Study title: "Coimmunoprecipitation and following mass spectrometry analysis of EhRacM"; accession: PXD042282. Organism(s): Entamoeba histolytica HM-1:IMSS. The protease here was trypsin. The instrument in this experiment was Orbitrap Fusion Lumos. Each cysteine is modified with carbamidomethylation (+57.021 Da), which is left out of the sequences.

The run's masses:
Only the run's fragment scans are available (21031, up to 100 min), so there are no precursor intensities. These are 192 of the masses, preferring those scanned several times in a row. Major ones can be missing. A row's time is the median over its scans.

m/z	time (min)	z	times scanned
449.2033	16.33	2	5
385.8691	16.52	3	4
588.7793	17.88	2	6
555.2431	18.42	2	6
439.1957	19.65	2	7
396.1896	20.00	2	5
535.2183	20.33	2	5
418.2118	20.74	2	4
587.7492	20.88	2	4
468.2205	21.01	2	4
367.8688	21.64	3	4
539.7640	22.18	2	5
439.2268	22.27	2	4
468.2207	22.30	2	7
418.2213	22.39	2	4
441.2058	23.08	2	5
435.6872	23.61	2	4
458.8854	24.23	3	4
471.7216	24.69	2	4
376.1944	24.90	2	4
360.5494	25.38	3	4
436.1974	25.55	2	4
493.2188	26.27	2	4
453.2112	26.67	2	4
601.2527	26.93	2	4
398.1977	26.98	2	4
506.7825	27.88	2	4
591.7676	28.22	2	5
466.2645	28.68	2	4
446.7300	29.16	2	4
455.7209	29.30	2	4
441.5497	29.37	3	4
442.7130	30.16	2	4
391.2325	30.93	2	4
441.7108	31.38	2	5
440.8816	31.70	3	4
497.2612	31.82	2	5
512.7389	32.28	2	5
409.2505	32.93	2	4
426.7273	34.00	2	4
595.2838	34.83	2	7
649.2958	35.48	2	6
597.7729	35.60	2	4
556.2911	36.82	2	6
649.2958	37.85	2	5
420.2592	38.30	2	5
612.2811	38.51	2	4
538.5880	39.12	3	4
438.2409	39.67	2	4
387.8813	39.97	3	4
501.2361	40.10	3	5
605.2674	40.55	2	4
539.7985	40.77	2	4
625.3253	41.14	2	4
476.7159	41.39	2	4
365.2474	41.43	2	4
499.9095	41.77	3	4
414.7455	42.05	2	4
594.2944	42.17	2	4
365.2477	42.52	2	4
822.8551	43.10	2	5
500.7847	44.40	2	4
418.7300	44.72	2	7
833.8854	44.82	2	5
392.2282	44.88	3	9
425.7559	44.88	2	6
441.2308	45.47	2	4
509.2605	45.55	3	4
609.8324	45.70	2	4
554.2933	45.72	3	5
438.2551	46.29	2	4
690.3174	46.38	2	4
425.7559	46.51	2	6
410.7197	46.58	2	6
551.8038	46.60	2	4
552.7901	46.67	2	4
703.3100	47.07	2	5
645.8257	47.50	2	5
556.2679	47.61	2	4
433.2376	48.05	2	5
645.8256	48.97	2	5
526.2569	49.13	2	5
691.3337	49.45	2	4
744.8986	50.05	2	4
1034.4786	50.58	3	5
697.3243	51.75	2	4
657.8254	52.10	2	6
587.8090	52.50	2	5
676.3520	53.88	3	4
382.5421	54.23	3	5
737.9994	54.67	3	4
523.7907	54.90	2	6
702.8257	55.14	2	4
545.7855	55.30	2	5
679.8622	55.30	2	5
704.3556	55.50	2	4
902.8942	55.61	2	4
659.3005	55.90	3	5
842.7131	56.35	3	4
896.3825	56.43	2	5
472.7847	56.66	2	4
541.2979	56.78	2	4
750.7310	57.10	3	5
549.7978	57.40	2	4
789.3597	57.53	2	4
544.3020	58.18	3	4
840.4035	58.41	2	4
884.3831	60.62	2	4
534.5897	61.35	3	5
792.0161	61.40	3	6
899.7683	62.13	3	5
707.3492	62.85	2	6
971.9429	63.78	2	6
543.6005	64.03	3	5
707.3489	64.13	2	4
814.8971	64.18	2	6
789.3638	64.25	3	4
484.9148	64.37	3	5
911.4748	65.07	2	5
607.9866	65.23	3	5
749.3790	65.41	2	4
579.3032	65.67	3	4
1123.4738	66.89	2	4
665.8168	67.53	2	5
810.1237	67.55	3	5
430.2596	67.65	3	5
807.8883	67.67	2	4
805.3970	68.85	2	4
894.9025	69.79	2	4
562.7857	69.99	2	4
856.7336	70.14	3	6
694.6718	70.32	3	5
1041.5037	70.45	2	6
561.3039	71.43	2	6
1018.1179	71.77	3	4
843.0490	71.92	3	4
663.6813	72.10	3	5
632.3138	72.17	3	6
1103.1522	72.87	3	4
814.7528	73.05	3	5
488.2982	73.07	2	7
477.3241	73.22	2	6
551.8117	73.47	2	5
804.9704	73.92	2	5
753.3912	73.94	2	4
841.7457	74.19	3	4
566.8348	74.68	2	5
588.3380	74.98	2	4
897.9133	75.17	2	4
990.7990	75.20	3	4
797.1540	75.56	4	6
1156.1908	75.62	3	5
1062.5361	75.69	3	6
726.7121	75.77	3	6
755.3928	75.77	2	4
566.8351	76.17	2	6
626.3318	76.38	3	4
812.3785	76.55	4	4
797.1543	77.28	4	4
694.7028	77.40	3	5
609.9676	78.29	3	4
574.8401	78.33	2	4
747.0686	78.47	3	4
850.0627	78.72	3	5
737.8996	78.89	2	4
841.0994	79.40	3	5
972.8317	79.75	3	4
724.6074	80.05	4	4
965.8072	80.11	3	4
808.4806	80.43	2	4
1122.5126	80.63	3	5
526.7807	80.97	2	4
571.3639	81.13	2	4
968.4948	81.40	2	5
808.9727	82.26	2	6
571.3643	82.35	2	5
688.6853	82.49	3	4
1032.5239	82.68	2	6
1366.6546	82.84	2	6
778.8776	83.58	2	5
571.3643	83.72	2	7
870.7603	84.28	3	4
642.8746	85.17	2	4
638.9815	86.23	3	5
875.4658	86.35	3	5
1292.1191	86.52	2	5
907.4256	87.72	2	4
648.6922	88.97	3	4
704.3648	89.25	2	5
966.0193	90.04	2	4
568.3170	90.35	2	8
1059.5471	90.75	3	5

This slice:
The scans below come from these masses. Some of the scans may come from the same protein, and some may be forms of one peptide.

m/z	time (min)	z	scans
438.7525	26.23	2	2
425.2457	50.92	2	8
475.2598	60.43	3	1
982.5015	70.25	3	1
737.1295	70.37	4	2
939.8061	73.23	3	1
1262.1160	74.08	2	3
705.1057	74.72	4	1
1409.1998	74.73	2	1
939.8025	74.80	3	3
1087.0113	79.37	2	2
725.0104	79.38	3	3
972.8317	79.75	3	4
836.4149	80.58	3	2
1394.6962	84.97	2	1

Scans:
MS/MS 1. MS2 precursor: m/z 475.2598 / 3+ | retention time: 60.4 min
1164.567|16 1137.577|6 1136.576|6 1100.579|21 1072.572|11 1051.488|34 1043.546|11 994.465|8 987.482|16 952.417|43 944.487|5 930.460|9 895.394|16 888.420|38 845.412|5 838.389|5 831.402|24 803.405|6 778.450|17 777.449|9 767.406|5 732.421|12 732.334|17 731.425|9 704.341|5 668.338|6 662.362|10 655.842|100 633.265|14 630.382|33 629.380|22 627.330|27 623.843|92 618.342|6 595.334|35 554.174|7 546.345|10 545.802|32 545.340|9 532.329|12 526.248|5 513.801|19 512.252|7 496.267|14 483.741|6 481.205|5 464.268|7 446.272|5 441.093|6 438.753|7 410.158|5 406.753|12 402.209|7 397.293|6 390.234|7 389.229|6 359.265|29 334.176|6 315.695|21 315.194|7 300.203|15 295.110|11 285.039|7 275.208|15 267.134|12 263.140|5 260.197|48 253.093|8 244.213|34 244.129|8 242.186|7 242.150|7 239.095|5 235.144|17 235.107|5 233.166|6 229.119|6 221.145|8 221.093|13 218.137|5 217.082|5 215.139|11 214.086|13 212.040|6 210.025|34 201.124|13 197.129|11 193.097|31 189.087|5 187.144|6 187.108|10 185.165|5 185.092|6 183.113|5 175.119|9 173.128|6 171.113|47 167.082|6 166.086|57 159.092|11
Ion assignments: 260.197 [y(2)+ +LK], 359.265 [y(3)+ +V], 438.753 [y(7)++], 496.267 [y(8)++ +D], 545.802 [y(9)++ +V], 627.330 [y(10)++ +Y], 655.842 [y(11)++ +G], 171.113 [b(2)+ +LG], 334.176 [b(3)+ +Y], 1164.567 [b(10)+], 242.186 [y(2)-H2O+], 406.753 [y(7)-CH4SO++], 464.268 [y(8)-CH4SO++], 1072.572 [y(9)-H2O+], 513.801 [y(9)-CH4SO++], 595.334 [y(10)-CH4SO++], 623.843 [y(11)-CH4SO++], 1100.579 [b(10)-CH4SO+], 1136.576 [a(10)+], 1137.577 [a(10)+ isotope]
Assignment: LGYVDRVM[+15.9949]DVLK [firm]

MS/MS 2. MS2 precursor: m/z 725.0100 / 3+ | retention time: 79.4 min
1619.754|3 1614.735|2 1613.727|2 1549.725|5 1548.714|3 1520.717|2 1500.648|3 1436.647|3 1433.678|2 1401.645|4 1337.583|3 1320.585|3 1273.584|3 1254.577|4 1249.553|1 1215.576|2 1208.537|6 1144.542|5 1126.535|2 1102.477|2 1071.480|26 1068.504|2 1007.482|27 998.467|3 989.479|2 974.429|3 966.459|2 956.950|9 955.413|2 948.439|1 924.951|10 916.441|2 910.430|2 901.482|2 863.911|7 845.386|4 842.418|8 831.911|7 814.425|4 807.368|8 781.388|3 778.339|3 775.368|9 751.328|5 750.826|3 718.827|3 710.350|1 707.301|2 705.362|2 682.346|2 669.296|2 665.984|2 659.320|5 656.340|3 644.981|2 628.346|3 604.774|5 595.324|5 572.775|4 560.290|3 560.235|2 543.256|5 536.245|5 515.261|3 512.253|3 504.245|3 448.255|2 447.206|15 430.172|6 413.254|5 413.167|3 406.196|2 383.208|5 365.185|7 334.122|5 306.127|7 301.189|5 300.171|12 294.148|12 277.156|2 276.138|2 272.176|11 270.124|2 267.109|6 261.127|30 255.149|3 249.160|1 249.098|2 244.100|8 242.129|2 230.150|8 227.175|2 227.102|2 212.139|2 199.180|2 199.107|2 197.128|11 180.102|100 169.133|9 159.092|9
Ion assignments: 294.148 [y(2)+ +M[+15.9949]K], 365.185 [y(3)+ +A], 512.253 [y(4)+ +F], 659.320 [y(5)+ +F], 845.386 [y(7)+ +AD], 974.429 [y(8)+ +E], 1071.480 [y(9)+ +P], 536.245 [y(9)++], 1208.537 [y(10)+ +H], 604.774 [y(10)++], 1337.583 [y(11)+ +E], 669.296 [y(11)++], 1500.648 [y(12)+ +Y], 750.826 [y(12)++], 1613.727 [y(13)+ +L], 807.368 [y(13)++], 863.911 [y(14)++ +L], 956.950 [y(15)++ +W], 261.127 [b(2)+ +IM[+15.9949]], 447.206 [b(3)+ +W], 560.290 [b(4)+ +L], 230.150 [y(2)-CH4SO+], 276.138 [y(2)-H2O+], 301.189 [y(3)-CH4SO+], 448.255 [y(4)-CH4SO+], 595.324 [y(5)-CH4SO+], 710.350 [y(6)-CH4SO+], 781.388 [y(7)-CH4SO+], 910.430 [y(8)-CH4SO+], 1007.482 [y(9)-CH4SO+], 504.245 [y(9)-CH4SO++], 1144.542 [y(10)-CH4SO+], 572.775 [y(10)-CH4SO++], 1273.584 [y(11)-CH4SO+], 1436.647 [y(12)-CH4SO+], 718.827 [y(12)-CH4SO++], 1549.725 [y(13)-CH4SO+], 775.368 [y(13)-CH4SO++], 831.911 [y(14)-CH4SO++], 924.951 [y(15)-CH4SO++], 948.439 [y(15)-NH3++], 197.128 [b(2)-CH4SO+], 383.208 [b(3)-CH4SO+], 901.482 [b(7)-CH4SO+], 406.196 [int. LYE], 413.167 [int. PEAD], 413.254 [int. WLL], 430.172 [int. YEH], 543.256 [int. LYEH], 560.235 [int. PEADF], 707.301 [int. PEADFF], 159.092 [imm. W], 751.328 [y(12)++ isotope], 1614.735 [y(13)+ isotope]
Assignment: IM[+15.9949]WLLYEHPEADFFAM[+15.9949]K [firm]

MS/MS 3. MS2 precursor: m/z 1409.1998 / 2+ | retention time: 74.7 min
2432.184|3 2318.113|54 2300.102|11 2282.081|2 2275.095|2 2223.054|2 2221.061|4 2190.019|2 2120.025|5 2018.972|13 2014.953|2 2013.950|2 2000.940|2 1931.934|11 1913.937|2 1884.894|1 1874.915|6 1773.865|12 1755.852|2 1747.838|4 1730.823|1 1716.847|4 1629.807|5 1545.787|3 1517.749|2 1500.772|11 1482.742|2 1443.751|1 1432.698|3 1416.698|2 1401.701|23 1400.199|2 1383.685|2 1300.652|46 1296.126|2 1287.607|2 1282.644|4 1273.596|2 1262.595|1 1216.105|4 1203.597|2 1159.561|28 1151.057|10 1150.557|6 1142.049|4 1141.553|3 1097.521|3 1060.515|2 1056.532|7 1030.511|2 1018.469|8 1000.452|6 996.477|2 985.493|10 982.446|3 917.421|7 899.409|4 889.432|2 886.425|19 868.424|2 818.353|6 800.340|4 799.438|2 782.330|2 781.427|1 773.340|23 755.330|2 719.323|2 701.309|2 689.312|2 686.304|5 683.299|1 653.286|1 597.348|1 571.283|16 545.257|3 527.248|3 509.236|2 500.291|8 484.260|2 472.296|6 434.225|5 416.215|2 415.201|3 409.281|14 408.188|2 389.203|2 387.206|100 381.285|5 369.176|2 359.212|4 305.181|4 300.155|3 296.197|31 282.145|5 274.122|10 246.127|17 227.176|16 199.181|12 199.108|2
Ion assignments: 305.181 [y(3)+ +TGK], 434.225 [y(4)+ +E], 571.283 [y(5)+ +H], 686.304 [y(6)+ +D], 773.340 [y(7)+ +S], 886.425 [y(8)+ +I], 985.493 [y(9)+ +V], 1056.532 [y(10)+ +A], 1203.597 [y(11)+ +F], 1300.652 [y(12)+ +P], 1401.701 [y(13)+ +T], 1500.772 [y(14)+ +V], 1629.807 [y(15)+ +E], 1716.847 [y(16)+ +S], 1773.865 [y(17)+ +G], 1874.915 [y(18)+ +T], 1931.934 [y(19)+ +G], 2018.972 [y(20)+ +S], 2120.025 [y(21)+ +T], 1060.515 [y(21)++], 2221.061 [y(22)+ +T], 2318.113 [y(23)+ +P], 1159.561 [y(23)++], 1216.105 [y(24)++ +I], 1296.126 [y(25)++ +C], 227.176 [b(2)+ +LI], 387.206 [b(3)+ +C], 500.291 [b(4)+ +I], 597.348 [b(5)+ +P], 799.438 [b(7)+ +TT], 1416.698 [b(14)+], 1517.749 [b(15)+ +T], 416.215 [y(4)-H2O+], 755.330 [y(7)-H2O+], 868.424 [y(8)-H2O+], 1282.644 [y(12)-H2O+], 1383.685 [y(13)-H2O+], 1755.852 [y(17)-H2O+], 2000.940 [y(20)-H2O+], 2300.102 [y(23)-H2O+], 1150.557 [y(23)-H2O++], 1151.057 [y(23)-NH3++], 1287.607 [y(25)-NH3++], 781.427 [b(7)-H2O+], 199.181 [a(2)+], 359.212 [a(3)+], 472.296 [a(4)+], 1400.199 [precursor-H2O++], 199.108 [int. PT], 246.127 [int. IC-CO], 274.122 [int. IC], 282.145 [int. PTT-H2O], 300.155 [int. PTT], 484.260 [int. ICIP], 545.257 [int. PTTSGT]
Assignment: LICIPTTSGTGSEVTPFAVISDHETGK [firm]

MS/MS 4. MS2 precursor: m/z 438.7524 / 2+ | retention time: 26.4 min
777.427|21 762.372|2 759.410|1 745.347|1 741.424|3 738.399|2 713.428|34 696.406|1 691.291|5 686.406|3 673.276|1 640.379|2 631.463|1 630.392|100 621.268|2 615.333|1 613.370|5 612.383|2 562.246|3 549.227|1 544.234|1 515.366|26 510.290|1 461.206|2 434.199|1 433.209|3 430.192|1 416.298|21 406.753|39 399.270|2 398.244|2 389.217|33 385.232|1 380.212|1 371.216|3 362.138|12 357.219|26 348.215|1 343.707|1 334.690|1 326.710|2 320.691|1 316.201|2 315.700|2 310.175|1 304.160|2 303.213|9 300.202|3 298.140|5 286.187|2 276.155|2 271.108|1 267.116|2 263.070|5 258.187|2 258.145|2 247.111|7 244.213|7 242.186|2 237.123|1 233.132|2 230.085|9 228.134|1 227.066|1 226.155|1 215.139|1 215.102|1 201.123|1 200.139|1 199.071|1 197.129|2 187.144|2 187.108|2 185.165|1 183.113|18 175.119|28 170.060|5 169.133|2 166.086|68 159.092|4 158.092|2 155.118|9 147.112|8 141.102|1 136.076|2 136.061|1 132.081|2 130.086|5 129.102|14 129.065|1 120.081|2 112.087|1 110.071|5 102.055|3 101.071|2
Ion assignments: 175.119 [y(1)+ +R], 303.213 [y(2)+ +K], 416.298 [y(3)+ +L], 515.366 [y(4)+ +V], 258.187 [y(4)++], 630.392 [y(5)+ +D], 315.700 [y(5)++], 777.427 [y(6)+ +M[+15.9949]], 389.217 [y(6)++], 247.111 [b(2)+ +VM[+15.9949]], 362.138 [b(3)+ +D], 461.206 [b(4)+ +V], 158.092 [y(1)-NH3+], 286.187 [y(2)-NH3+], 399.270 [y(3)-NH3+], 612.383 [y(5)-H2O+], 613.370 [y(5)-NH3+], 713.428 [y(6)-CH4SO+], 759.410 [y(6)-H2O+], 357.219 [y(6)-CH4SO++], 380.212 [y(6)-H2O++], 183.113 [b(2)-CH4SO+], 298.140 [b(3)-CH4SO+], 510.290 [b(5)-CH4SO+], 433.209 [a(4)+], 406.753 [precursor-CH4SO++], 187.108 [int. DV-CO], 215.102 [int. DV], 242.186 [int. LK], 263.070 [int. M[+15.9949]D], 112.087 [imm. R-NH3]
Assignment: VM[+15.9949]DVLKR [firm]

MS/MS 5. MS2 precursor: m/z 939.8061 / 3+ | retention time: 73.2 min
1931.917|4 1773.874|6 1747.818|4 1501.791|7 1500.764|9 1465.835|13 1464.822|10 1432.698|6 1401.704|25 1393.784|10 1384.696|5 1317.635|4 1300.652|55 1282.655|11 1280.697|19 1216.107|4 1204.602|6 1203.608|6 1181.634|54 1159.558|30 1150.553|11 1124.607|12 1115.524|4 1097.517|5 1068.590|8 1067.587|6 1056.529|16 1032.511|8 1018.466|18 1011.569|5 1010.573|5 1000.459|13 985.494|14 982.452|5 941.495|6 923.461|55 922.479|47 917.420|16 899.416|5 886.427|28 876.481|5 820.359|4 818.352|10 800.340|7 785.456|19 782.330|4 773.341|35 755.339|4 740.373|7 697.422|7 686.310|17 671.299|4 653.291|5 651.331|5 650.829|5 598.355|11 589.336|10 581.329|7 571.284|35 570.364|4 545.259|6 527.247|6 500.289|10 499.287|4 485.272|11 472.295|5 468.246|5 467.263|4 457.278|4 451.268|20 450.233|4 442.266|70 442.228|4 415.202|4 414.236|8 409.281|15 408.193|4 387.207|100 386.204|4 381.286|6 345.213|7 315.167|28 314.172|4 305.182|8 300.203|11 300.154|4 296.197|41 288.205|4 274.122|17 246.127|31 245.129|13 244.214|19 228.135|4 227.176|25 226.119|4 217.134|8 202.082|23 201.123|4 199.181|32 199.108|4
The same neutral mass as scan 3, in a different charge state. The peaks in common include scan 3's y(11)+, y(12)+, y(13)+, y(14)+, y(17)+, y(19)+, y(23)++ and y(24)++.
Ion assignments: 305.182 [y(3)+ +TGK], 571.284 [y(5)+ +HE], 686.310 [y(6)+ +D], 773.341 [y(7)+ +S], 886.427 [y(8)+ +I], 985.494 [y(9)+ +V], 1056.529 [y(10)+ +A], 1203.608 [y(11)+ +F], 1300.652 [y(12)+ +P], 650.829 [y(12)++], 1401.704 [y(13)+ +T], 1500.764 [y(14)+ +V], 1773.874 [y(17)+ +GSE], 1931.917 [y(19)+ +GT], 1159.558 [y(23)++], 1216.107 [y(24)++ +I], 227.176 [b(2)+ +LI], 387.207 [b(3)+ +C], 500.289 [b(4)+ +I], 1317.635 [b(13)+], 755.339 [y(7)-H2O+], 1282.655 [y(12)-H2O+], 1150.553 [y(23)-H2O++], 199.181 [a(2)+], 472.295 [a(4)+], 300.154 [int. PTT], 545.259 [int. PTTSGT], 651.331 [y(12)++ isotope], 1204.602 [y(11)+ isotope]
Assignment: LICIPTTSGTGSEVTPFAVISDHETGK [firm]

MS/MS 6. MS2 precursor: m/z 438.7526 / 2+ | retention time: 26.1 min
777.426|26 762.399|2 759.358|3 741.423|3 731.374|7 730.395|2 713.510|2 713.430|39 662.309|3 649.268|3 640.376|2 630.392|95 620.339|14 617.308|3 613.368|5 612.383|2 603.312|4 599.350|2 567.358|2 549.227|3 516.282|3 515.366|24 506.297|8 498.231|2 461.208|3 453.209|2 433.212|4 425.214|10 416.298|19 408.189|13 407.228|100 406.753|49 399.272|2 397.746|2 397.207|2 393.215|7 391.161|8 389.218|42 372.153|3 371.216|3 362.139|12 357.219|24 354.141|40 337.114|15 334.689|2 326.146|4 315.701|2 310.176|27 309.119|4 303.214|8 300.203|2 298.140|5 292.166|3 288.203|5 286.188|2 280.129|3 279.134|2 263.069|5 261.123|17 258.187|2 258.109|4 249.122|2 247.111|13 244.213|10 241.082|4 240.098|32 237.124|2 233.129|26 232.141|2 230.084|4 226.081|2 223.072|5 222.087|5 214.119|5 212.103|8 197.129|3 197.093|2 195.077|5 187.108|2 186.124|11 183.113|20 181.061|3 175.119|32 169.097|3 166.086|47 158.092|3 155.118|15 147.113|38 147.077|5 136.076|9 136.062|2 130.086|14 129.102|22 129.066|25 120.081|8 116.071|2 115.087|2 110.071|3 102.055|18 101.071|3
The same precursor as scan 4 and at about the same time. The peaks in common include that scan's y(2)+, y(3)+, y(4)+, y(4)++, y(5)+, y(5)++, y(6)+ and y(6)++.
Ion assignments: 175.119 [y(1)+ +R], 303.214 [y(2)+ +K], 416.298 [y(3)+ +L], 515.366 [y(4)+ +V], 258.187 [y(4)++], 630.392 [y(5)+ +D], 315.701 [y(5)++], 777.426 [y(6)+ +M[+15.9949]], 389.218 [y(6)++], 247.111 [b(2)+ +VM[+15.9949]], 362.139 [b(3)+ +D], 461.208 [b(4)+ +V], 158.092 [y(1)-NH3+], 286.188 [y(2)-NH3+], 399.272 [y(3)-NH3+], 612.383 [y(5)-H2O+], 613.368 [y(5)-NH3+], 713.430 [y(6)-CH4SO+], 357.219 [y(6)-CH4SO++], 183.113 [b(2)-CH4SO+], 298.140 [b(3)-CH4SO+], 397.207 [b(4)-CH4SO+], 433.212 [a(4)+], 406.753 [precursor-CH4SO++]
Assignment: VM[+15.9949]DVLKR [firm]

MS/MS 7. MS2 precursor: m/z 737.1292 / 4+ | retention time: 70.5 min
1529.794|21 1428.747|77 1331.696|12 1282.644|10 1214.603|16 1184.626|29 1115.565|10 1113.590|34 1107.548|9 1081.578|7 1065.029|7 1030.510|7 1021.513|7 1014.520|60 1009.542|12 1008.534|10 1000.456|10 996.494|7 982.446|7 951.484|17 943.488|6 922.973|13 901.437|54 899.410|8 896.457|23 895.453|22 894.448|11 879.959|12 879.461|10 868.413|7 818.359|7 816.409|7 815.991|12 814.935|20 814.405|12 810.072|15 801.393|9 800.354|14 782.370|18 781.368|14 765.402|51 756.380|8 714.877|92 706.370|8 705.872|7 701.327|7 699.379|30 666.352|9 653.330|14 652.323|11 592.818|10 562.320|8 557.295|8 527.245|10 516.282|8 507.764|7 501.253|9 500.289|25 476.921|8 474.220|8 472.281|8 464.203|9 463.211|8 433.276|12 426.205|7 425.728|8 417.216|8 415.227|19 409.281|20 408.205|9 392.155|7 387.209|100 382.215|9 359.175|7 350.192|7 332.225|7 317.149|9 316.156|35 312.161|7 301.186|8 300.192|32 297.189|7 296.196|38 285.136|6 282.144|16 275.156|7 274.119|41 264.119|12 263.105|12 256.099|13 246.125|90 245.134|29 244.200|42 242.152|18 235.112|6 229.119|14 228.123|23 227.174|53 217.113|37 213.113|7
Against scan 5, the neutral mass is about 128.09 Da heavier. Recurring here: that scan's b(2)+, b(3)+ and b(4)+. Moved by the same mass: scan 5's y(3)+ to 433.276 (y(4)+ here), y(5)+ to 699.379 (y(6)+ here), y(6)+ to 814.405 (y(7)+ here), y(7)+ to 901.437 (y(8)+ here), y(8)+ to 1014.520 (y(9)+ here).
Ion assignments: 433.276 [y(4)+], 562.320 [y(5)+ +E], 699.379 [y(6)+ +H], 350.192 [y(6)++], 814.405 [y(7)+ +D], 901.437 [y(8)+ +S], 1014.520 [y(9)+ +I], 507.764 [y(9)++], 1113.590 [y(10)+ +V], 557.295 [y(10)++], 1184.626 [y(11)+ +A], 592.818 [y(11)++], 1331.696 [y(12)+ +F], 666.352 [y(12)++], 1428.747 [y(13)+ +P], 714.877 [y(13)++], 476.921 [y(13)+++], 1529.794 [y(14)+ +T], 765.402 [y(14)++], 814.935 [y(15)++ +V], 879.461 [y(16)++ +E], 922.973 [y(17)++ +S], 951.484 [y(18)++ +G], 1030.510 [y(20)++ +GT], 227.174 [b(2)+ +LI], 387.209 [b(3)+ +C], 500.289 [b(4)+ +I], 943.488 [b(9)+], 705.872 [y(13)-H2O++], 706.370 [y(13)-NH3++], 1021.513 [y(20)-H2O++], 1065.029 [y(21)-H2O++], 1214.603 [y(24)-H2O++], 229.119 [int. EV], 300.192 [int. VIS], 417.216 [int. TPFA], 879.959 [y(16)++ isotope]
Assignment: LICIPTTSGTGSEVTPFAVISDHETGKK [firm]

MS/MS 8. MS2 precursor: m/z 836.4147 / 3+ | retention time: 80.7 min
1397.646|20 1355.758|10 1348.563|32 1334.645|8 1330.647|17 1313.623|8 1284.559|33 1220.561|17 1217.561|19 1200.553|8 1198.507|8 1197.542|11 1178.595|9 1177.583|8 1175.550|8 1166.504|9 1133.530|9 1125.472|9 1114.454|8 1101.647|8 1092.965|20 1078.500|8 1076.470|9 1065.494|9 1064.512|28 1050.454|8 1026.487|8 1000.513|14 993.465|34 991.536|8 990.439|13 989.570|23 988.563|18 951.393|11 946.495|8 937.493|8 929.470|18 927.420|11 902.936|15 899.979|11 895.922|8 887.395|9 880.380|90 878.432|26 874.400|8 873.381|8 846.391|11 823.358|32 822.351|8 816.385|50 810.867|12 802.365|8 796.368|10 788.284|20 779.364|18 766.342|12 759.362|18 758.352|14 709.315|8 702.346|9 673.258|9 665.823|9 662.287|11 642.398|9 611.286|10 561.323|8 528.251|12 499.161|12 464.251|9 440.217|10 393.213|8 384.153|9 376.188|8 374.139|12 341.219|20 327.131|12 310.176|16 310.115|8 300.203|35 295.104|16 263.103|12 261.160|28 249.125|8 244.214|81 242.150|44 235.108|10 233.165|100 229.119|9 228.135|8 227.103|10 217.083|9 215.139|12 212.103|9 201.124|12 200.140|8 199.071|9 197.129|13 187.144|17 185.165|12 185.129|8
Ion assignments: 709.315 [y(7)+], 766.342 [y(8)+ +G], 823.358 [y(9)+ +G], 880.380 [y(10)+ +G], 993.465 [y(11)+ +I], 1064.512 [y(12)+ +A], 1177.583 [y(13)+ +I], 1133.530 [y(23)++], 242.150 [b(3)+ +GLA], 341.219 [b(4)+ +V], 1217.561 [b(12)+], 1330.647 [b(13)+ +I], 200.140 [y(2)-H2O+], 201.124 [y(2)-NH3+], 759.362 [y(9)-CH4SO+], 816.385 [y(10)-CH4SO+], 929.470 [y(11)-CH4SO+], 874.400 [b(9)-NH3+], 1313.623 [b(13)-NH3+], 228.135 [int. IGG], 327.131 [int. PDN], 384.153 [int. GPDN], 440.217 [int. PDNI], 1178.595 [y(13)+ isotope]
Assignment: GLAVMNTFGPDNIIAIGGGSAM[+15.9949]DAAK [good]

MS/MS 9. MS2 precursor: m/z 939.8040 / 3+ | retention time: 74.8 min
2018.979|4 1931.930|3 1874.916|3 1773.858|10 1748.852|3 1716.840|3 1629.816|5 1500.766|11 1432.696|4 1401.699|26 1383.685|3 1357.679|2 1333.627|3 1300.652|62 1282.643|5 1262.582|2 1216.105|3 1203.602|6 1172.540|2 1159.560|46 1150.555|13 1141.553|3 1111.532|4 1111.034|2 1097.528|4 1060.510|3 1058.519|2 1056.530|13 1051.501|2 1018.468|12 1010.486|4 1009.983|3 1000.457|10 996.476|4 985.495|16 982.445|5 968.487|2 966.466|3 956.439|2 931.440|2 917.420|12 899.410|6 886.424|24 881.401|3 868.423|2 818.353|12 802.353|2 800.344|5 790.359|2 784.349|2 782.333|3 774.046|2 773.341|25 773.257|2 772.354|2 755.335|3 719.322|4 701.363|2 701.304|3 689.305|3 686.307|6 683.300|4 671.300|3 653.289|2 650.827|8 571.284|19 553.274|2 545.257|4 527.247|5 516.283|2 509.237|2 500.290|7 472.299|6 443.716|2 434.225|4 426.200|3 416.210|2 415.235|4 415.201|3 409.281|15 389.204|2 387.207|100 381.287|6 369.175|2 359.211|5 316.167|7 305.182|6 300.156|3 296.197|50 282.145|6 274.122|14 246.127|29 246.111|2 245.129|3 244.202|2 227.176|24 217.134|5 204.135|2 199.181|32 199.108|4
The same neutral mass as scan 3, in a different charge state and at about the same time. Shared peaks include scan 3's y(16)+, y(17)+, y(18)+, y(19)+, y(20)+, y(21)++, y(23)++ and y(24)++.
Ion assignments: 204.135 [y(2)+ +GK], 305.182 [y(3)+ +T], 434.225 [y(4)+ +E], 571.284 [y(5)+ +H], 686.307 [y(6)+ +D], 773.341 [y(7)+ +S], 886.424 [y(8)+ +I], 443.716 [y(8)++], 985.495 [y(9)+ +V], 1056.530 [y(10)+ +A], 1203.602 [y(11)+ +F], 1300.652 [y(12)+ +P], 650.827 [y(12)++], 1401.699 [y(13)+ +T], 1500.766 [y(14)+ +V], 1629.816 [y(15)+ +E], 1716.840 [y(16)+ +S], 1773.858 [y(17)+ +G], 1874.916 [y(18)+ +T], 1931.930 [y(19)+ +G], 966.466 [y(19)++], 2018.979 [y(20)+ +S], 1009.983 [y(20)++], 1060.510 [y(21)++ +T], 1111.034 [y(22)++ +T], 1159.560 [y(23)++ +P], 1216.105 [y(24)++ +I], 227.176 [b(2)+ +LI], 387.207 [b(3)+ +C], 500.290 [b(4)+ +I], 416.210 [y(4)-H2O+], 553.274 [y(5)-H2O+], 755.335 [y(7)-H2O+], 868.423 [y(8)-H2O+], 1282.643 [y(12)-H2O+], 1383.685 [y(13)-H2O+], 1051.501 [y(21)-H2O++], 1150.555 [y(23)-H2O++], 199.181 [a(2)+], 359.211 [a(3)+], 199.108 [int. PT], 217.134 [int. PF-CO], 245.129 [int. PF], 246.127 [int. IC-CO], 274.122 [int. IC], 282.145 [int. PTT-H2O], 300.156 [int. PTT], 316.167 [int. PFA], 415.235 [int. PFAV], 545.257 [int. PTTSGT], 1010.486 [y(20)++ isotope], 1111.532 [y(22)++ isotope]
Assignment: LICIPTTSGTGSEVTPFAVISDHETGK [firm]

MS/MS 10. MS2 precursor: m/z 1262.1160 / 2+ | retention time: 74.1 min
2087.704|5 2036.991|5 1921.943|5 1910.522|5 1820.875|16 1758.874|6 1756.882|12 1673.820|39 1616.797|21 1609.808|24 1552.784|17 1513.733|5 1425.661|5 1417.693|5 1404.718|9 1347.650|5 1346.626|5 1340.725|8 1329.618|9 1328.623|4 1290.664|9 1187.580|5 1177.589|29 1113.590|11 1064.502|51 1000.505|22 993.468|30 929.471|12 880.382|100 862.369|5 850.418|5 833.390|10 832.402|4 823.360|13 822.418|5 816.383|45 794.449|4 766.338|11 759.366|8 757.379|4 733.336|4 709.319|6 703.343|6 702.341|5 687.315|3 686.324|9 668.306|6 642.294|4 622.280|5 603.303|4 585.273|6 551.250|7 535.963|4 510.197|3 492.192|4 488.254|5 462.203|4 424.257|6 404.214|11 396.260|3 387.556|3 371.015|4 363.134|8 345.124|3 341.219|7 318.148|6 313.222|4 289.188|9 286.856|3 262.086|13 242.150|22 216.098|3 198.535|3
Relative to scan 8, this peptide measures about 16.00 Da heavier. Recurring here: that scan's b(4)+, y(7)+, y(8)+, y(9)+, y(10)+, y(11)+, y(12)+ and y(13)+. Shifted by that mass: scan 8's b(13)+ to 1346.626.
Ion assignments: 289.188 [y(3)+ +AAK], 404.214 [y(4)+ +D], 551.250 [y(5)+ +M[+15.9949]], 622.280 [y(6)+ +A], 709.319 [y(7)+ +S], 766.338 [y(8)+ +G], 823.360 [y(9)+ +G], 880.382 [y(10)+ +G], 993.468 [y(11)+ +I], 1064.502 [y(12)+ +A], 1177.589 [y(13)+ +I], 1290.664 [y(14)+ +I], 1404.718 [y(15)+ +N], 1616.797 [y(17)+ +PD], 1673.820 [y(18)+ +G], 1820.875 [y(19)+ +F], 1921.943 [y(20)+ +T], 242.150 [b(3)+ +GLA], 341.219 [b(4)+ +V], 488.254 [b(5)+ +M[+15.9949]], 703.343 [b(7)+ +NT], 850.418 [b(8)+ +F], 1346.626 [b(13)+], 702.341 [y(8)-CH4SO+], 759.366 [y(9)-CH4SO+], 816.383 [y(10)-CH4SO+], 862.369 [y(10)-H2O+], 929.471 [y(11)-CH4SO+], 1000.505 [y(12)-CH4SO+], 1113.590 [y(13)-CH4SO+], 1340.725 [y(15)-CH4SO+], 1609.808 [y(18)-CH4SO+], 1756.882 [y(19)-CH4SO+], 424.257 [b(5)-CH4SO+], 585.273 [b(6)-NH3+], 686.324 [b(7)-NH3+], 832.402 [b(8)-H2O+], 833.390 [b(8)-NH3+], 1328.623 [b(13)-H2O+], 1329.618 [b(13)-NH3+], 1513.733 [b(15)-NH3+], 313.222 [a(4)+], 822.418 [a(8)+], 216.098 [int. NT], 262.086 [int. M[+15.9949]N], 318.148 [int. AVM[+15.9949]], 345.124 [int. M[+15.9949]NT-H2O], 363.134 [int. M[+15.9949]NT], 462.203 [int. VM[+15.9949]NT]
Assignment: GLAVM[+15.9949]NTFGPDNIIAIGGGSAM[+15.9949]DAAK [firm]

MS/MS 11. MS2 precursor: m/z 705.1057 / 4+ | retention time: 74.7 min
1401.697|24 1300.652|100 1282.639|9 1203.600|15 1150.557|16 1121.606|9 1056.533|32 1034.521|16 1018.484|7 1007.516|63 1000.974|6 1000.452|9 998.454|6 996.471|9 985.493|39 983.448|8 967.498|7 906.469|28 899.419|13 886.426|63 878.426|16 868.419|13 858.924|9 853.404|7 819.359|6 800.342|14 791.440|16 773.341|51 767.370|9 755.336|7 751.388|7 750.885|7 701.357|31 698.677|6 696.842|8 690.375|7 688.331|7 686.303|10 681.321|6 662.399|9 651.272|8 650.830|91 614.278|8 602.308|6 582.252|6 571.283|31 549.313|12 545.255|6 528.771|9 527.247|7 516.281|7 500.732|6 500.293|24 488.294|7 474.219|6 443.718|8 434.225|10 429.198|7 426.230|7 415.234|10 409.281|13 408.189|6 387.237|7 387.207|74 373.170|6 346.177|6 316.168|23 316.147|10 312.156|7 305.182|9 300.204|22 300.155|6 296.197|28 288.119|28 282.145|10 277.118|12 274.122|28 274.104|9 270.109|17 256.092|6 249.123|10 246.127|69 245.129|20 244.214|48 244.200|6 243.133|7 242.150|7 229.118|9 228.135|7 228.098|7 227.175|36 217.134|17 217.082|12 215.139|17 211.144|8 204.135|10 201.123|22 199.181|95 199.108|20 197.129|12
The same neutral mass as scan 5, in a different charge state. The peaks in common include that scan's y(7)+, y(8)+, y(9)+, y(10)+, y(11)+, y(12)+, y(12)++ and y(13)+.
Ion assignments: 204.135 [y(2)+ +GK], 305.182 [y(3)+ +T], 434.225 [y(4)+ +E], 571.283 [y(5)+ +H], 686.303 [y(6)+ +D], 773.341 [y(7)+ +S], 886.426 [y(8)+ +I], 443.718 [y(8)++], 985.493 [y(9)+ +V], 1056.533 [y(10)+ +A], 528.771 [y(10)++], 1203.600 [y(11)+ +F], 602.308 [y(11)++], 1300.652 [y(12)+ +P], 650.830 [y(12)++], 1401.697 [y(13)+ +T], 701.357 [y(13)++], 750.885 [y(14)++ +V], 858.924 [y(16)++ +SE], 227.175 [b(2)+ +LI], 387.207 [b(3)+ +C], 500.293 [b(4)+ +I], 755.336 [y(7)-H2O+], 868.419 [y(8)-H2O+], 1282.639 [y(12)-H2O+], 878.426 [y(17)-H2O++], 1000.974 [y(20)-H2O++], 1150.557 [y(23)-H2O++], 199.181 [a(2)+], 199.108 [int. PT], 201.123 [int. VT], 211.144 [int. IP], 217.082 [int. SE], 217.134 [int. PF-CO], 229.118 [int. EV], 245.129 [int. PF], 246.127 [int. IC-CO], 256.092 [int. GSE-H2O], 270.109 [int. ETG-H2O], 274.104 [int. GSE], 274.122 [int. IC], 282.145 [int. PTT-H2O], 288.119 [int. ETG], 300.155 [int. PTT], 316.168 [int. PFA], 346.177 [int. TPF], 373.170 [int. GSEV], 415.234 [int. PFAV], 545.255 [int. PTTSGT], 751.388 [y(14)++ isotope]
Assignment: LICIPTTSGTGSEVTPFAVISDHETGK [firm]

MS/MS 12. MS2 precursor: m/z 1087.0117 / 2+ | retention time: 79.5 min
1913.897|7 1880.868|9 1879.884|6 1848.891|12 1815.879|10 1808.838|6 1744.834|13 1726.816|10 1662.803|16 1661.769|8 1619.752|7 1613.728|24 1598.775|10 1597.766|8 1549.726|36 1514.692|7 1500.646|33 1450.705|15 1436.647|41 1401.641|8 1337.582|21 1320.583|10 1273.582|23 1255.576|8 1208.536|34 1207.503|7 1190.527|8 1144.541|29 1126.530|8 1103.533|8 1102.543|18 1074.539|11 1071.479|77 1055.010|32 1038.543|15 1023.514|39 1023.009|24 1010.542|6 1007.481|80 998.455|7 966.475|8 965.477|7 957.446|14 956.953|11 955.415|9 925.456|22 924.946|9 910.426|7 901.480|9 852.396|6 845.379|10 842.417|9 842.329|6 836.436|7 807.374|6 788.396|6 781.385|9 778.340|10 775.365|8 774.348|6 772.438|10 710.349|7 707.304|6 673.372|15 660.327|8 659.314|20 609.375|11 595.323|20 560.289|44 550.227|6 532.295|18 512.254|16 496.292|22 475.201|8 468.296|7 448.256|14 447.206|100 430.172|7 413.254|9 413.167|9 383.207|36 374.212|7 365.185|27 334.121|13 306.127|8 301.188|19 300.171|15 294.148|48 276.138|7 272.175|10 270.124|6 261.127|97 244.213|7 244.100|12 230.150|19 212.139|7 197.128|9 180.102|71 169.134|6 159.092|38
Same neutral mass as scan 2, at another charge and at about the same time. Shared peaks include scan 2's y(7)+, y(9)+, y(10)+, y(11)+, y(12)+, y(13)+, y(13)++ and y(15)++.
Ion assignments: 294.148 [y(2)+ +M[+15.9949]K], 365.185 [y(3)+ +A], 512.254 [y(4)+ +F], 774.348 [y(6)+ +DF], 845.379 [y(7)+ +A], 1071.479 [y(9)+ +PE], 1208.536 [y(10)+ +H], 1337.582 [y(11)+ +E], 1500.646 [y(12)+ +Y], 1613.728 [y(13)+ +L], 807.374 [y(13)++], 1726.816 [y(14)+ +L], 956.953 [y(15)++ +W], 261.127 [b(2)+ +IM[+15.9949]], 447.206 [b(3)+ +W], 560.289 [b(4)+ +L], 673.372 [b(5)+ +L], 836.436 [b(6)+ +Y], 965.477 [b(7)+ +E], 1102.543 [b(8)+ +H], 1514.692 [b(12)+], 1661.769 [b(13)+ +F], 1808.838 [b(14)+ +F], 1879.884 [b(15)+ +A], 230.150 [y(2)-CH4SO+], 276.138 [y(2)-H2O+], 301.188 [y(3)-CH4SO+], 448.256 [y(4)-CH4SO+], 595.323 [y(5)-CH4SO+], 710.349 [y(6)-CH4SO+], 781.385 [y(7)-CH4SO+], 910.426 [y(8)-CH4SO+], 1007.481 [y(9)-CH4SO+], 1144.541 [y(10)-CH4SO+], 1190.527 [y(10)-H2O+], 1273.582 [y(11)-CH4SO+], 1436.647 [y(12)-CH4SO+], 1549.726 [y(13)-CH4SO+], 775.365 [y(13)-CH4SO++], 1848.891 [y(15)-CH4SO+], 924.946 [y(15)-CH4SO++], 197.128 [b(2)-CH4SO+], 383.207 [b(3)-CH4SO+], 496.292 [b(4)-CH4SO+], 609.375 [b(5)-CH4SO+], 772.438 [b(6)-CH4SO+], 901.480 [b(7)-CH4SO+], 1038.543 [b(8)-CH4SO+], 1450.705 [b(12)-CH4SO+], 1597.766 [b(13)-CH4SO+], 1744.834 [b(14)-CH4SO+], 1815.879 [b(15)-CH4SO+], 532.295 [a(4)+], 1074.539 [a(8)+], 1055.010 [precursor-CH4SO++], 272.175 [int. WL-CO], 300.171 [int. WL], 306.127 [int. M[+15.9949]W-CO], 334.121 [int. M[+15.9949]W], 413.167 [int. PEAD], 413.254 [int. WLL], 430.172 [int. YEH], 707.304 [int. PEADFF], 159.092 [imm. W], 957.446 [y(15)++ isotope], 966.475 [b(7)+ isotope], 1598.775 [b(13)-CH4SO+ isotope]
Assignment: IM[+15.9949]WLLYEHPEADFFAM[+15.9949]K [firm]

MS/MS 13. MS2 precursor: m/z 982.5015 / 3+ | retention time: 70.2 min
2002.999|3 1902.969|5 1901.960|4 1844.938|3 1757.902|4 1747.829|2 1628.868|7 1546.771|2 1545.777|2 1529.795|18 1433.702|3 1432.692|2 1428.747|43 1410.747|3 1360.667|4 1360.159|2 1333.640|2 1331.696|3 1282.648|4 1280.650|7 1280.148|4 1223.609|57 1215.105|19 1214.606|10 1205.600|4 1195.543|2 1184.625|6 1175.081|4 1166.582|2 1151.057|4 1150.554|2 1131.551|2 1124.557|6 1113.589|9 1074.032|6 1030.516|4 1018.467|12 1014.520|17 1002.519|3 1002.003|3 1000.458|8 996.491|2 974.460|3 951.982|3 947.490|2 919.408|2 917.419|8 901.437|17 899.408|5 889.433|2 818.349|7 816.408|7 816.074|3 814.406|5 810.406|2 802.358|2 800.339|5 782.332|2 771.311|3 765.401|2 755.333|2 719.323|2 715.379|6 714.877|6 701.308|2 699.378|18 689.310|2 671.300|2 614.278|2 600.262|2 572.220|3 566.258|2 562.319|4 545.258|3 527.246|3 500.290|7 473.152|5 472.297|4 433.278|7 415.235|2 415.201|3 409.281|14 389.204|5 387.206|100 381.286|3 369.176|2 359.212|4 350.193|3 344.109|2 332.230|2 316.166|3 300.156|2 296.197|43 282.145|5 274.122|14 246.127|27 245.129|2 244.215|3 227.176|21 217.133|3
The same neutral mass as scan 7, in a different charge state and at about the same time. Recurring here: that scan's y(10)+, y(11)+, y(12)+, y(13)+, y(13)++, y(14)+, y(14)++ and y(20)++.
Ion assignments: 332.230 [y(3)+ +GKK], 433.278 [y(4)+ +T], 562.319 [y(5)+ +E], 699.378 [y(6)+ +H], 350.193 [y(6)++], 814.406 [y(7)+ +D], 901.437 [y(8)+ +S], 1014.520 [y(9)+ +I], 1113.589 [y(10)+ +V], 1184.625 [y(11)+ +A], 1331.696 [y(12)+ +F], 1428.747 [y(13)+ +P], 714.877 [y(13)++], 1529.795 [y(14)+ +T], 765.401 [y(14)++], 1628.868 [y(15)+ +V], 1757.902 [y(16)+ +E], 1844.938 [y(17)+ +S], 1901.960 [y(18)+ +G], 2002.999 [y(19)+ +T], 1002.003 [y(19)++], 1030.516 [y(20)++ +G], 1074.032 [y(21)++ +S], 1124.557 [y(22)++ +T], 1175.081 [y(23)++ +T], 1223.609 [y(24)++ +P], 1280.148 [y(25)++ +I], 1360.159 [y(26)++ +C], 227.176 [b(2)+ +LI], 387.206 [b(3)+ +C], 500.290 [b(4)+ +I], 1410.747 [y(13)-H2O+], 1214.606 [y(24)-H2O++], 1215.105 [y(24)-NH3++], 359.212 [a(3)+], 472.297 [a(4)+], 217.133 [int. PF-CO], 245.129 [int. PF], 246.127 [int. IC-CO], 274.122 [int. IC], 282.145 [int. PTT-H2O], 300.156 [int. PTT], 316.166 [int. PFA], 415.235 [int. PFAV], 545.258 [int. PTTSGT], 715.379 [y(13)++ isotope], 1280.650 [y(25)++ isotope], 1360.667 [y(26)++ isotope], 1902.969 [y(18)+ isotope]
Assignment: LICIPTTSGTGSEVTPFAVISDHETGKK [firm]

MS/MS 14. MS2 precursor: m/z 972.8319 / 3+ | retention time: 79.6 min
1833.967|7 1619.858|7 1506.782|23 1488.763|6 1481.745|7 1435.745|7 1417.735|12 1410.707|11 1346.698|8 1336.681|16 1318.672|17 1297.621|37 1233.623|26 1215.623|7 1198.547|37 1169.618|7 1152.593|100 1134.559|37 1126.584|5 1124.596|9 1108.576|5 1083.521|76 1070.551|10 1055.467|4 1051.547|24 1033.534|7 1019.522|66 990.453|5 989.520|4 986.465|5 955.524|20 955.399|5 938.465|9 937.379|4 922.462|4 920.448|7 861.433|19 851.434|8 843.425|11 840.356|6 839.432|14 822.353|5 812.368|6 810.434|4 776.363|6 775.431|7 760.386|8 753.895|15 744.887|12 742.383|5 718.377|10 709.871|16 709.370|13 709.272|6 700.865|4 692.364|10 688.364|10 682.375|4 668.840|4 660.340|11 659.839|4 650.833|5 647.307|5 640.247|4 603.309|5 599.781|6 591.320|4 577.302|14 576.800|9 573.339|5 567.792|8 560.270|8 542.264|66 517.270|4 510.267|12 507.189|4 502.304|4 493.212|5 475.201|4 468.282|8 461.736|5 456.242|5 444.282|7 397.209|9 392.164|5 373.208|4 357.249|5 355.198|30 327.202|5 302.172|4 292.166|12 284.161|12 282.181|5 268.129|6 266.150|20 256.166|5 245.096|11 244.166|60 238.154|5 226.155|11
Ion assignments: 244.166 [y(2)+ +PK], 357.249 [y(3)+ +L], 444.282 [y(4)+ +S], 591.320 [y(5)+ +M[+15.9949]], 692.364 [y(6)+ +T], 839.432 [y(7)+ +F], 986.465 [y(8)+ +M[+15.9949]], 1083.521 [y(9)+ +P], 542.264 [y(9)++], 1198.547 [y(10)+ +D], 599.781 [y(10)++], 1297.621 [y(11)+ +V], 1410.707 [y(12)+ +I], 1481.745 [y(13)+ +A], 1033.534 [y(19)++], 843.425 [y(23)+++], 292.166 [b(2)+ +KY], 502.304 [b(4)+ +PL], 573.339 [b(5)+ +A], 688.364 [b(6)+ +D], 851.434 [b(7)+ +Y], 938.465 [b(8)+ +S], 1051.547 [b(9)+ +L], 1152.593 [b(10)+ +T], 576.800 [b(10)++], 1336.681 [b(12)+ +PS], 668.840 [b(12)++], 1435.745 [b(13)+ +V], 718.377 [b(13)++], 1506.782 [b(14)+ +A], 753.895 [b(14)++], 1619.858 [b(15)+ +I], 810.434 [b(15)++], 1833.967 [b(17)+ +VD], 226.155 [y(2)-H2O+], 775.431 [y(7)-CH4SO+], 1019.522 [y(9)-CH4SO+], 510.267 [y(9)-CH4SO++], 1233.623 [y(11)-CH4SO+], 1346.698 [y(12)-CH4SO+], 920.448 [b(8)-H2O+], 517.270 [b(9)-H2O++], 567.792 [b(10)-H2O++], 1318.672 [b(12)-H2O+], 659.839 [b(12)-H2O++], 1417.735 [b(13)-H2O+], 709.370 [b(13)-H2O++], 709.871 [b(13)-NH3++], 1488.763 [b(14)-H2O+], 744.887 [b(14)-H2O++], 1124.596 [a(10)+], 245.096 [int. PM[+15.9949]], 266.150 [int. PSV-H2O], 282.181 [int. PLA], 284.161 [int. PSV], 302.172 [int. SLT], 355.198 [int. PSVA], 392.164 [int. PM[+15.9949]F], 397.209 [int. PLAD], 468.282 [int. PSVAI], 493.212 [int. PM[+15.9949]FT], 507.189 [int. DPM[+15.9949]F], 560.270 [int. PLADY], 640.247 [int. PM[+15.9949]FTM[+15.9949]], 647.307 [int. PLADYS]
Assignment: KYPLADYSLTPSVAIVDPM[+15.9949]FTM[+15.9949]SLPK [firm]

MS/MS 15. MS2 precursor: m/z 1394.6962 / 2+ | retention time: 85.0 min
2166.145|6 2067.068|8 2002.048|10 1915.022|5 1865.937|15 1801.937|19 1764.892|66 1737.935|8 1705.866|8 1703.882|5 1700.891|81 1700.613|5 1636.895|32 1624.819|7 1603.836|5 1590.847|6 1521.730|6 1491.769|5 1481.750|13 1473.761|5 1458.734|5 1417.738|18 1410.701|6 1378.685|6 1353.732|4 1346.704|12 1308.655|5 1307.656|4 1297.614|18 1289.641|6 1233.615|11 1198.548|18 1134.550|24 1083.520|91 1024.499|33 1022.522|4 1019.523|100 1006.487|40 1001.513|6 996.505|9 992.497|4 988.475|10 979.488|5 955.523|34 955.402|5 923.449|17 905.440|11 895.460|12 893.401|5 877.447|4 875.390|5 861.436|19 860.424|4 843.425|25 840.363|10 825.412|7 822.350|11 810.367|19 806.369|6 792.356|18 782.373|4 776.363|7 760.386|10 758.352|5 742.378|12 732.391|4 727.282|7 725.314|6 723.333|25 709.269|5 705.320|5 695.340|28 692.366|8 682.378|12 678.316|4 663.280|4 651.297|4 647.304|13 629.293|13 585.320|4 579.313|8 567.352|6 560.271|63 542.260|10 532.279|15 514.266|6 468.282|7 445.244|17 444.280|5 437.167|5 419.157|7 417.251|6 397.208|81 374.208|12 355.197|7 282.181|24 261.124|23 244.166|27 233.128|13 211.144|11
Against scan 14, this peptide measures about 128.10 Da lighter. Shared peaks include that scan's y(2)+, y(4)+, y(6)+, y(9)+, y(10)+, y(11)+, y(12)+ and y(13)+. Shifted by that mass: that scan's b(4)+ to 374.208 (b(3)+ here), b(5)+ to 445.244 (b(4)+ here), b(6)+ to 560.271 (b(5)+ here), b(7)+ to 723.333 (b(6)+ here), b(8)+ to 810.367 (b(7)+ here).
Ion assignments: 244.166 [y(2)+ +PK], 444.280 [y(4)+ +SL], 692.366 [y(6)+ +TM[+15.9949]], 1083.520 [y(9)+ +PM[+15.9949]F], 1198.548 [y(10)+ +D], 1297.614 [y(11)+ +V], 1410.701 [y(12)+ +I], 1481.750 [y(13)+ +A], 1764.892 [y(16)+ +PSV], 1865.937 [y(17)+ +T], 261.124 [b(2)+ +YP], 374.208 [b(3)+ +L], 445.244 [b(4)+ +A], 560.271 [b(5)+ +D], 723.333 [b(6)+ +Y], 810.367 [b(7)+ +S], 923.449 [b(8)+ +L], 1024.499 [b(9)+ +T], 1307.656 [b(12)+ +PSV], 1378.685 [b(13)+ +A], 1491.769 [b(14)+ +I], 1590.847 [b(15)+ +V], 1705.866 [b(16)+ +D], 1019.523 [y(9)-CH4SO+], 1134.550 [y(10)-CH4SO+], 1233.615 [y(11)-CH4SO+], 1346.704 [y(12)-CH4SO+], 1417.738 [y(13)-CH4SO+], 1603.836 [y(15)-CH4SO+], 825.412 [y(15)-H2O++], 1700.891 [y(16)-CH4SO+], 1801.937 [y(17)-CH4SO+], 1915.022 [y(18)-CH4SO+], 2002.048 [y(19)-CH4SO+], 542.260 [b(5)-H2O+], 705.320 [b(6)-H2O+], 792.356 [b(7)-H2O+], 905.440 [b(8)-H2O+], 1006.487 [b(9)-H2O+], 1289.641 [b(12)-H2O+], 1473.761 [b(14)-H2O+], 233.128 [a(2)+], 417.251 [a(4)+], 532.279 [a(5)+], 695.340 [a(6)+], 782.373 [a(7)+], 895.460 [a(8)+], 996.505 [a(9)+], 211.144 [int. PL], 282.181 [int. PLA], 355.197 [int. PSVA], 397.208 [int. PLAD], 437.167 [int. ADYS], 468.282 [int. PSVAI], 567.352 [int. PSVAIV], 647.304 [int. PLADYS], 727.282 [int. PM[+15.9949]FTM[+15.9949]S], 1308.655 [b(12)+ isotope]
Assignment: YPLADYSLTPSVAIVDPM[+15.9949]FTM[+15.9949]SLPK [good]

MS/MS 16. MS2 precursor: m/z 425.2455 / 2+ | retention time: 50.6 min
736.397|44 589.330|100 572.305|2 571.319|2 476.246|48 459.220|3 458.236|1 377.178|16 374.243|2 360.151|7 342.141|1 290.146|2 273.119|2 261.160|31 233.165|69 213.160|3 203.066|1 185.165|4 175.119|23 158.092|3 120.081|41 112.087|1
Ion assignments: 175.119 [y(1)+ +R], 290.146 [y(2)+ +D], 377.178 [y(3)+ +S], 476.246 [y(4)+ +V], 589.330 [y(5)+ +I], 736.397 [y(6)+ +F], 261.160 [b(2)+ +IF], 374.243 [b(3)+ +I], 158.092 [y(1)-NH3+], 273.119 [y(2)-NH3+], 360.151 [y(3)-NH3+], 458.236 [y(4)-H2O+], 459.220 [y(4)-NH3+], 571.319 [y(5)-H2O+], 572.305 [y(5)-NH3+], 233.165 [a(2)+], 185.165 [int. IV-CO], 203.066 [int. SD], 213.160 [int. IV], 112.087 [imm. R-NH3], 120.081 [imm. F]
Assignment: IFIVSDR [firm]

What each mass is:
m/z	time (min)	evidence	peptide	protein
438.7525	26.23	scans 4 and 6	VM[+15.9949]DVLKR	ADH2
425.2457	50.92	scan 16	IFIVSDR	ADH2
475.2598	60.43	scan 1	LGYVDRVM[+15.9949]DVLK	ADH2
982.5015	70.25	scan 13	LICIPTTSGTGSEVTPFAVISDHETGKK	ADH2
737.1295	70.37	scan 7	LICIPTTSGTGSEVTPFAVISDHETGKK	ADH2
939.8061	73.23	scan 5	LICIPTTSGTGSEVTPFAVISDHETGK	ADH2
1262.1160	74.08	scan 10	GLAVM[+15.9949]NTFGPDNIIAIGGGSAM[+15.9949]DAAK	ADH2
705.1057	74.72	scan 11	LICIPTTSGTGSEVTPFAVISDHETGK	ADH2
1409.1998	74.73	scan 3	LICIPTTSGTGSEVTPFAVISDHETGK	ADH2
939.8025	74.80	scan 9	LICIPTTSGTGSEVTPFAVISDHETGK	ADH2
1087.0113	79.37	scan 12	IM[+15.9949]WLLYEHPEADFFAM[+15.9949]K	ADH2
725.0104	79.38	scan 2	IM[+15.9949]WLLYEHPEADFFAM[+15.9949]K	ADH2
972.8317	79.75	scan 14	KYPLADYSLTPSVAIVDPM[+15.9949]FTM[+15.9949]SLPK	ADH2
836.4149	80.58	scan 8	GLAVMNTFGPDNIIAIGGGSAM[+15.9949]DAAK	ADH2
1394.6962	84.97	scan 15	YPLADYSLTPSVAIVDPM[+15.9949]FTM[+15.9949]SLPK	ADH2

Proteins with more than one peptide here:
- Scans 1, 2, 3, 4, 5, 6, 7, 8, 9, 10, 11, 12, 13, 14, 15 and 16: 9 peptides of Aldehyde-alcohol dehydrogenase 2 (ADH2, Q24803). These scans cover residues 490-496, 501-513, 538-580 and 602-654 of its 870 residues.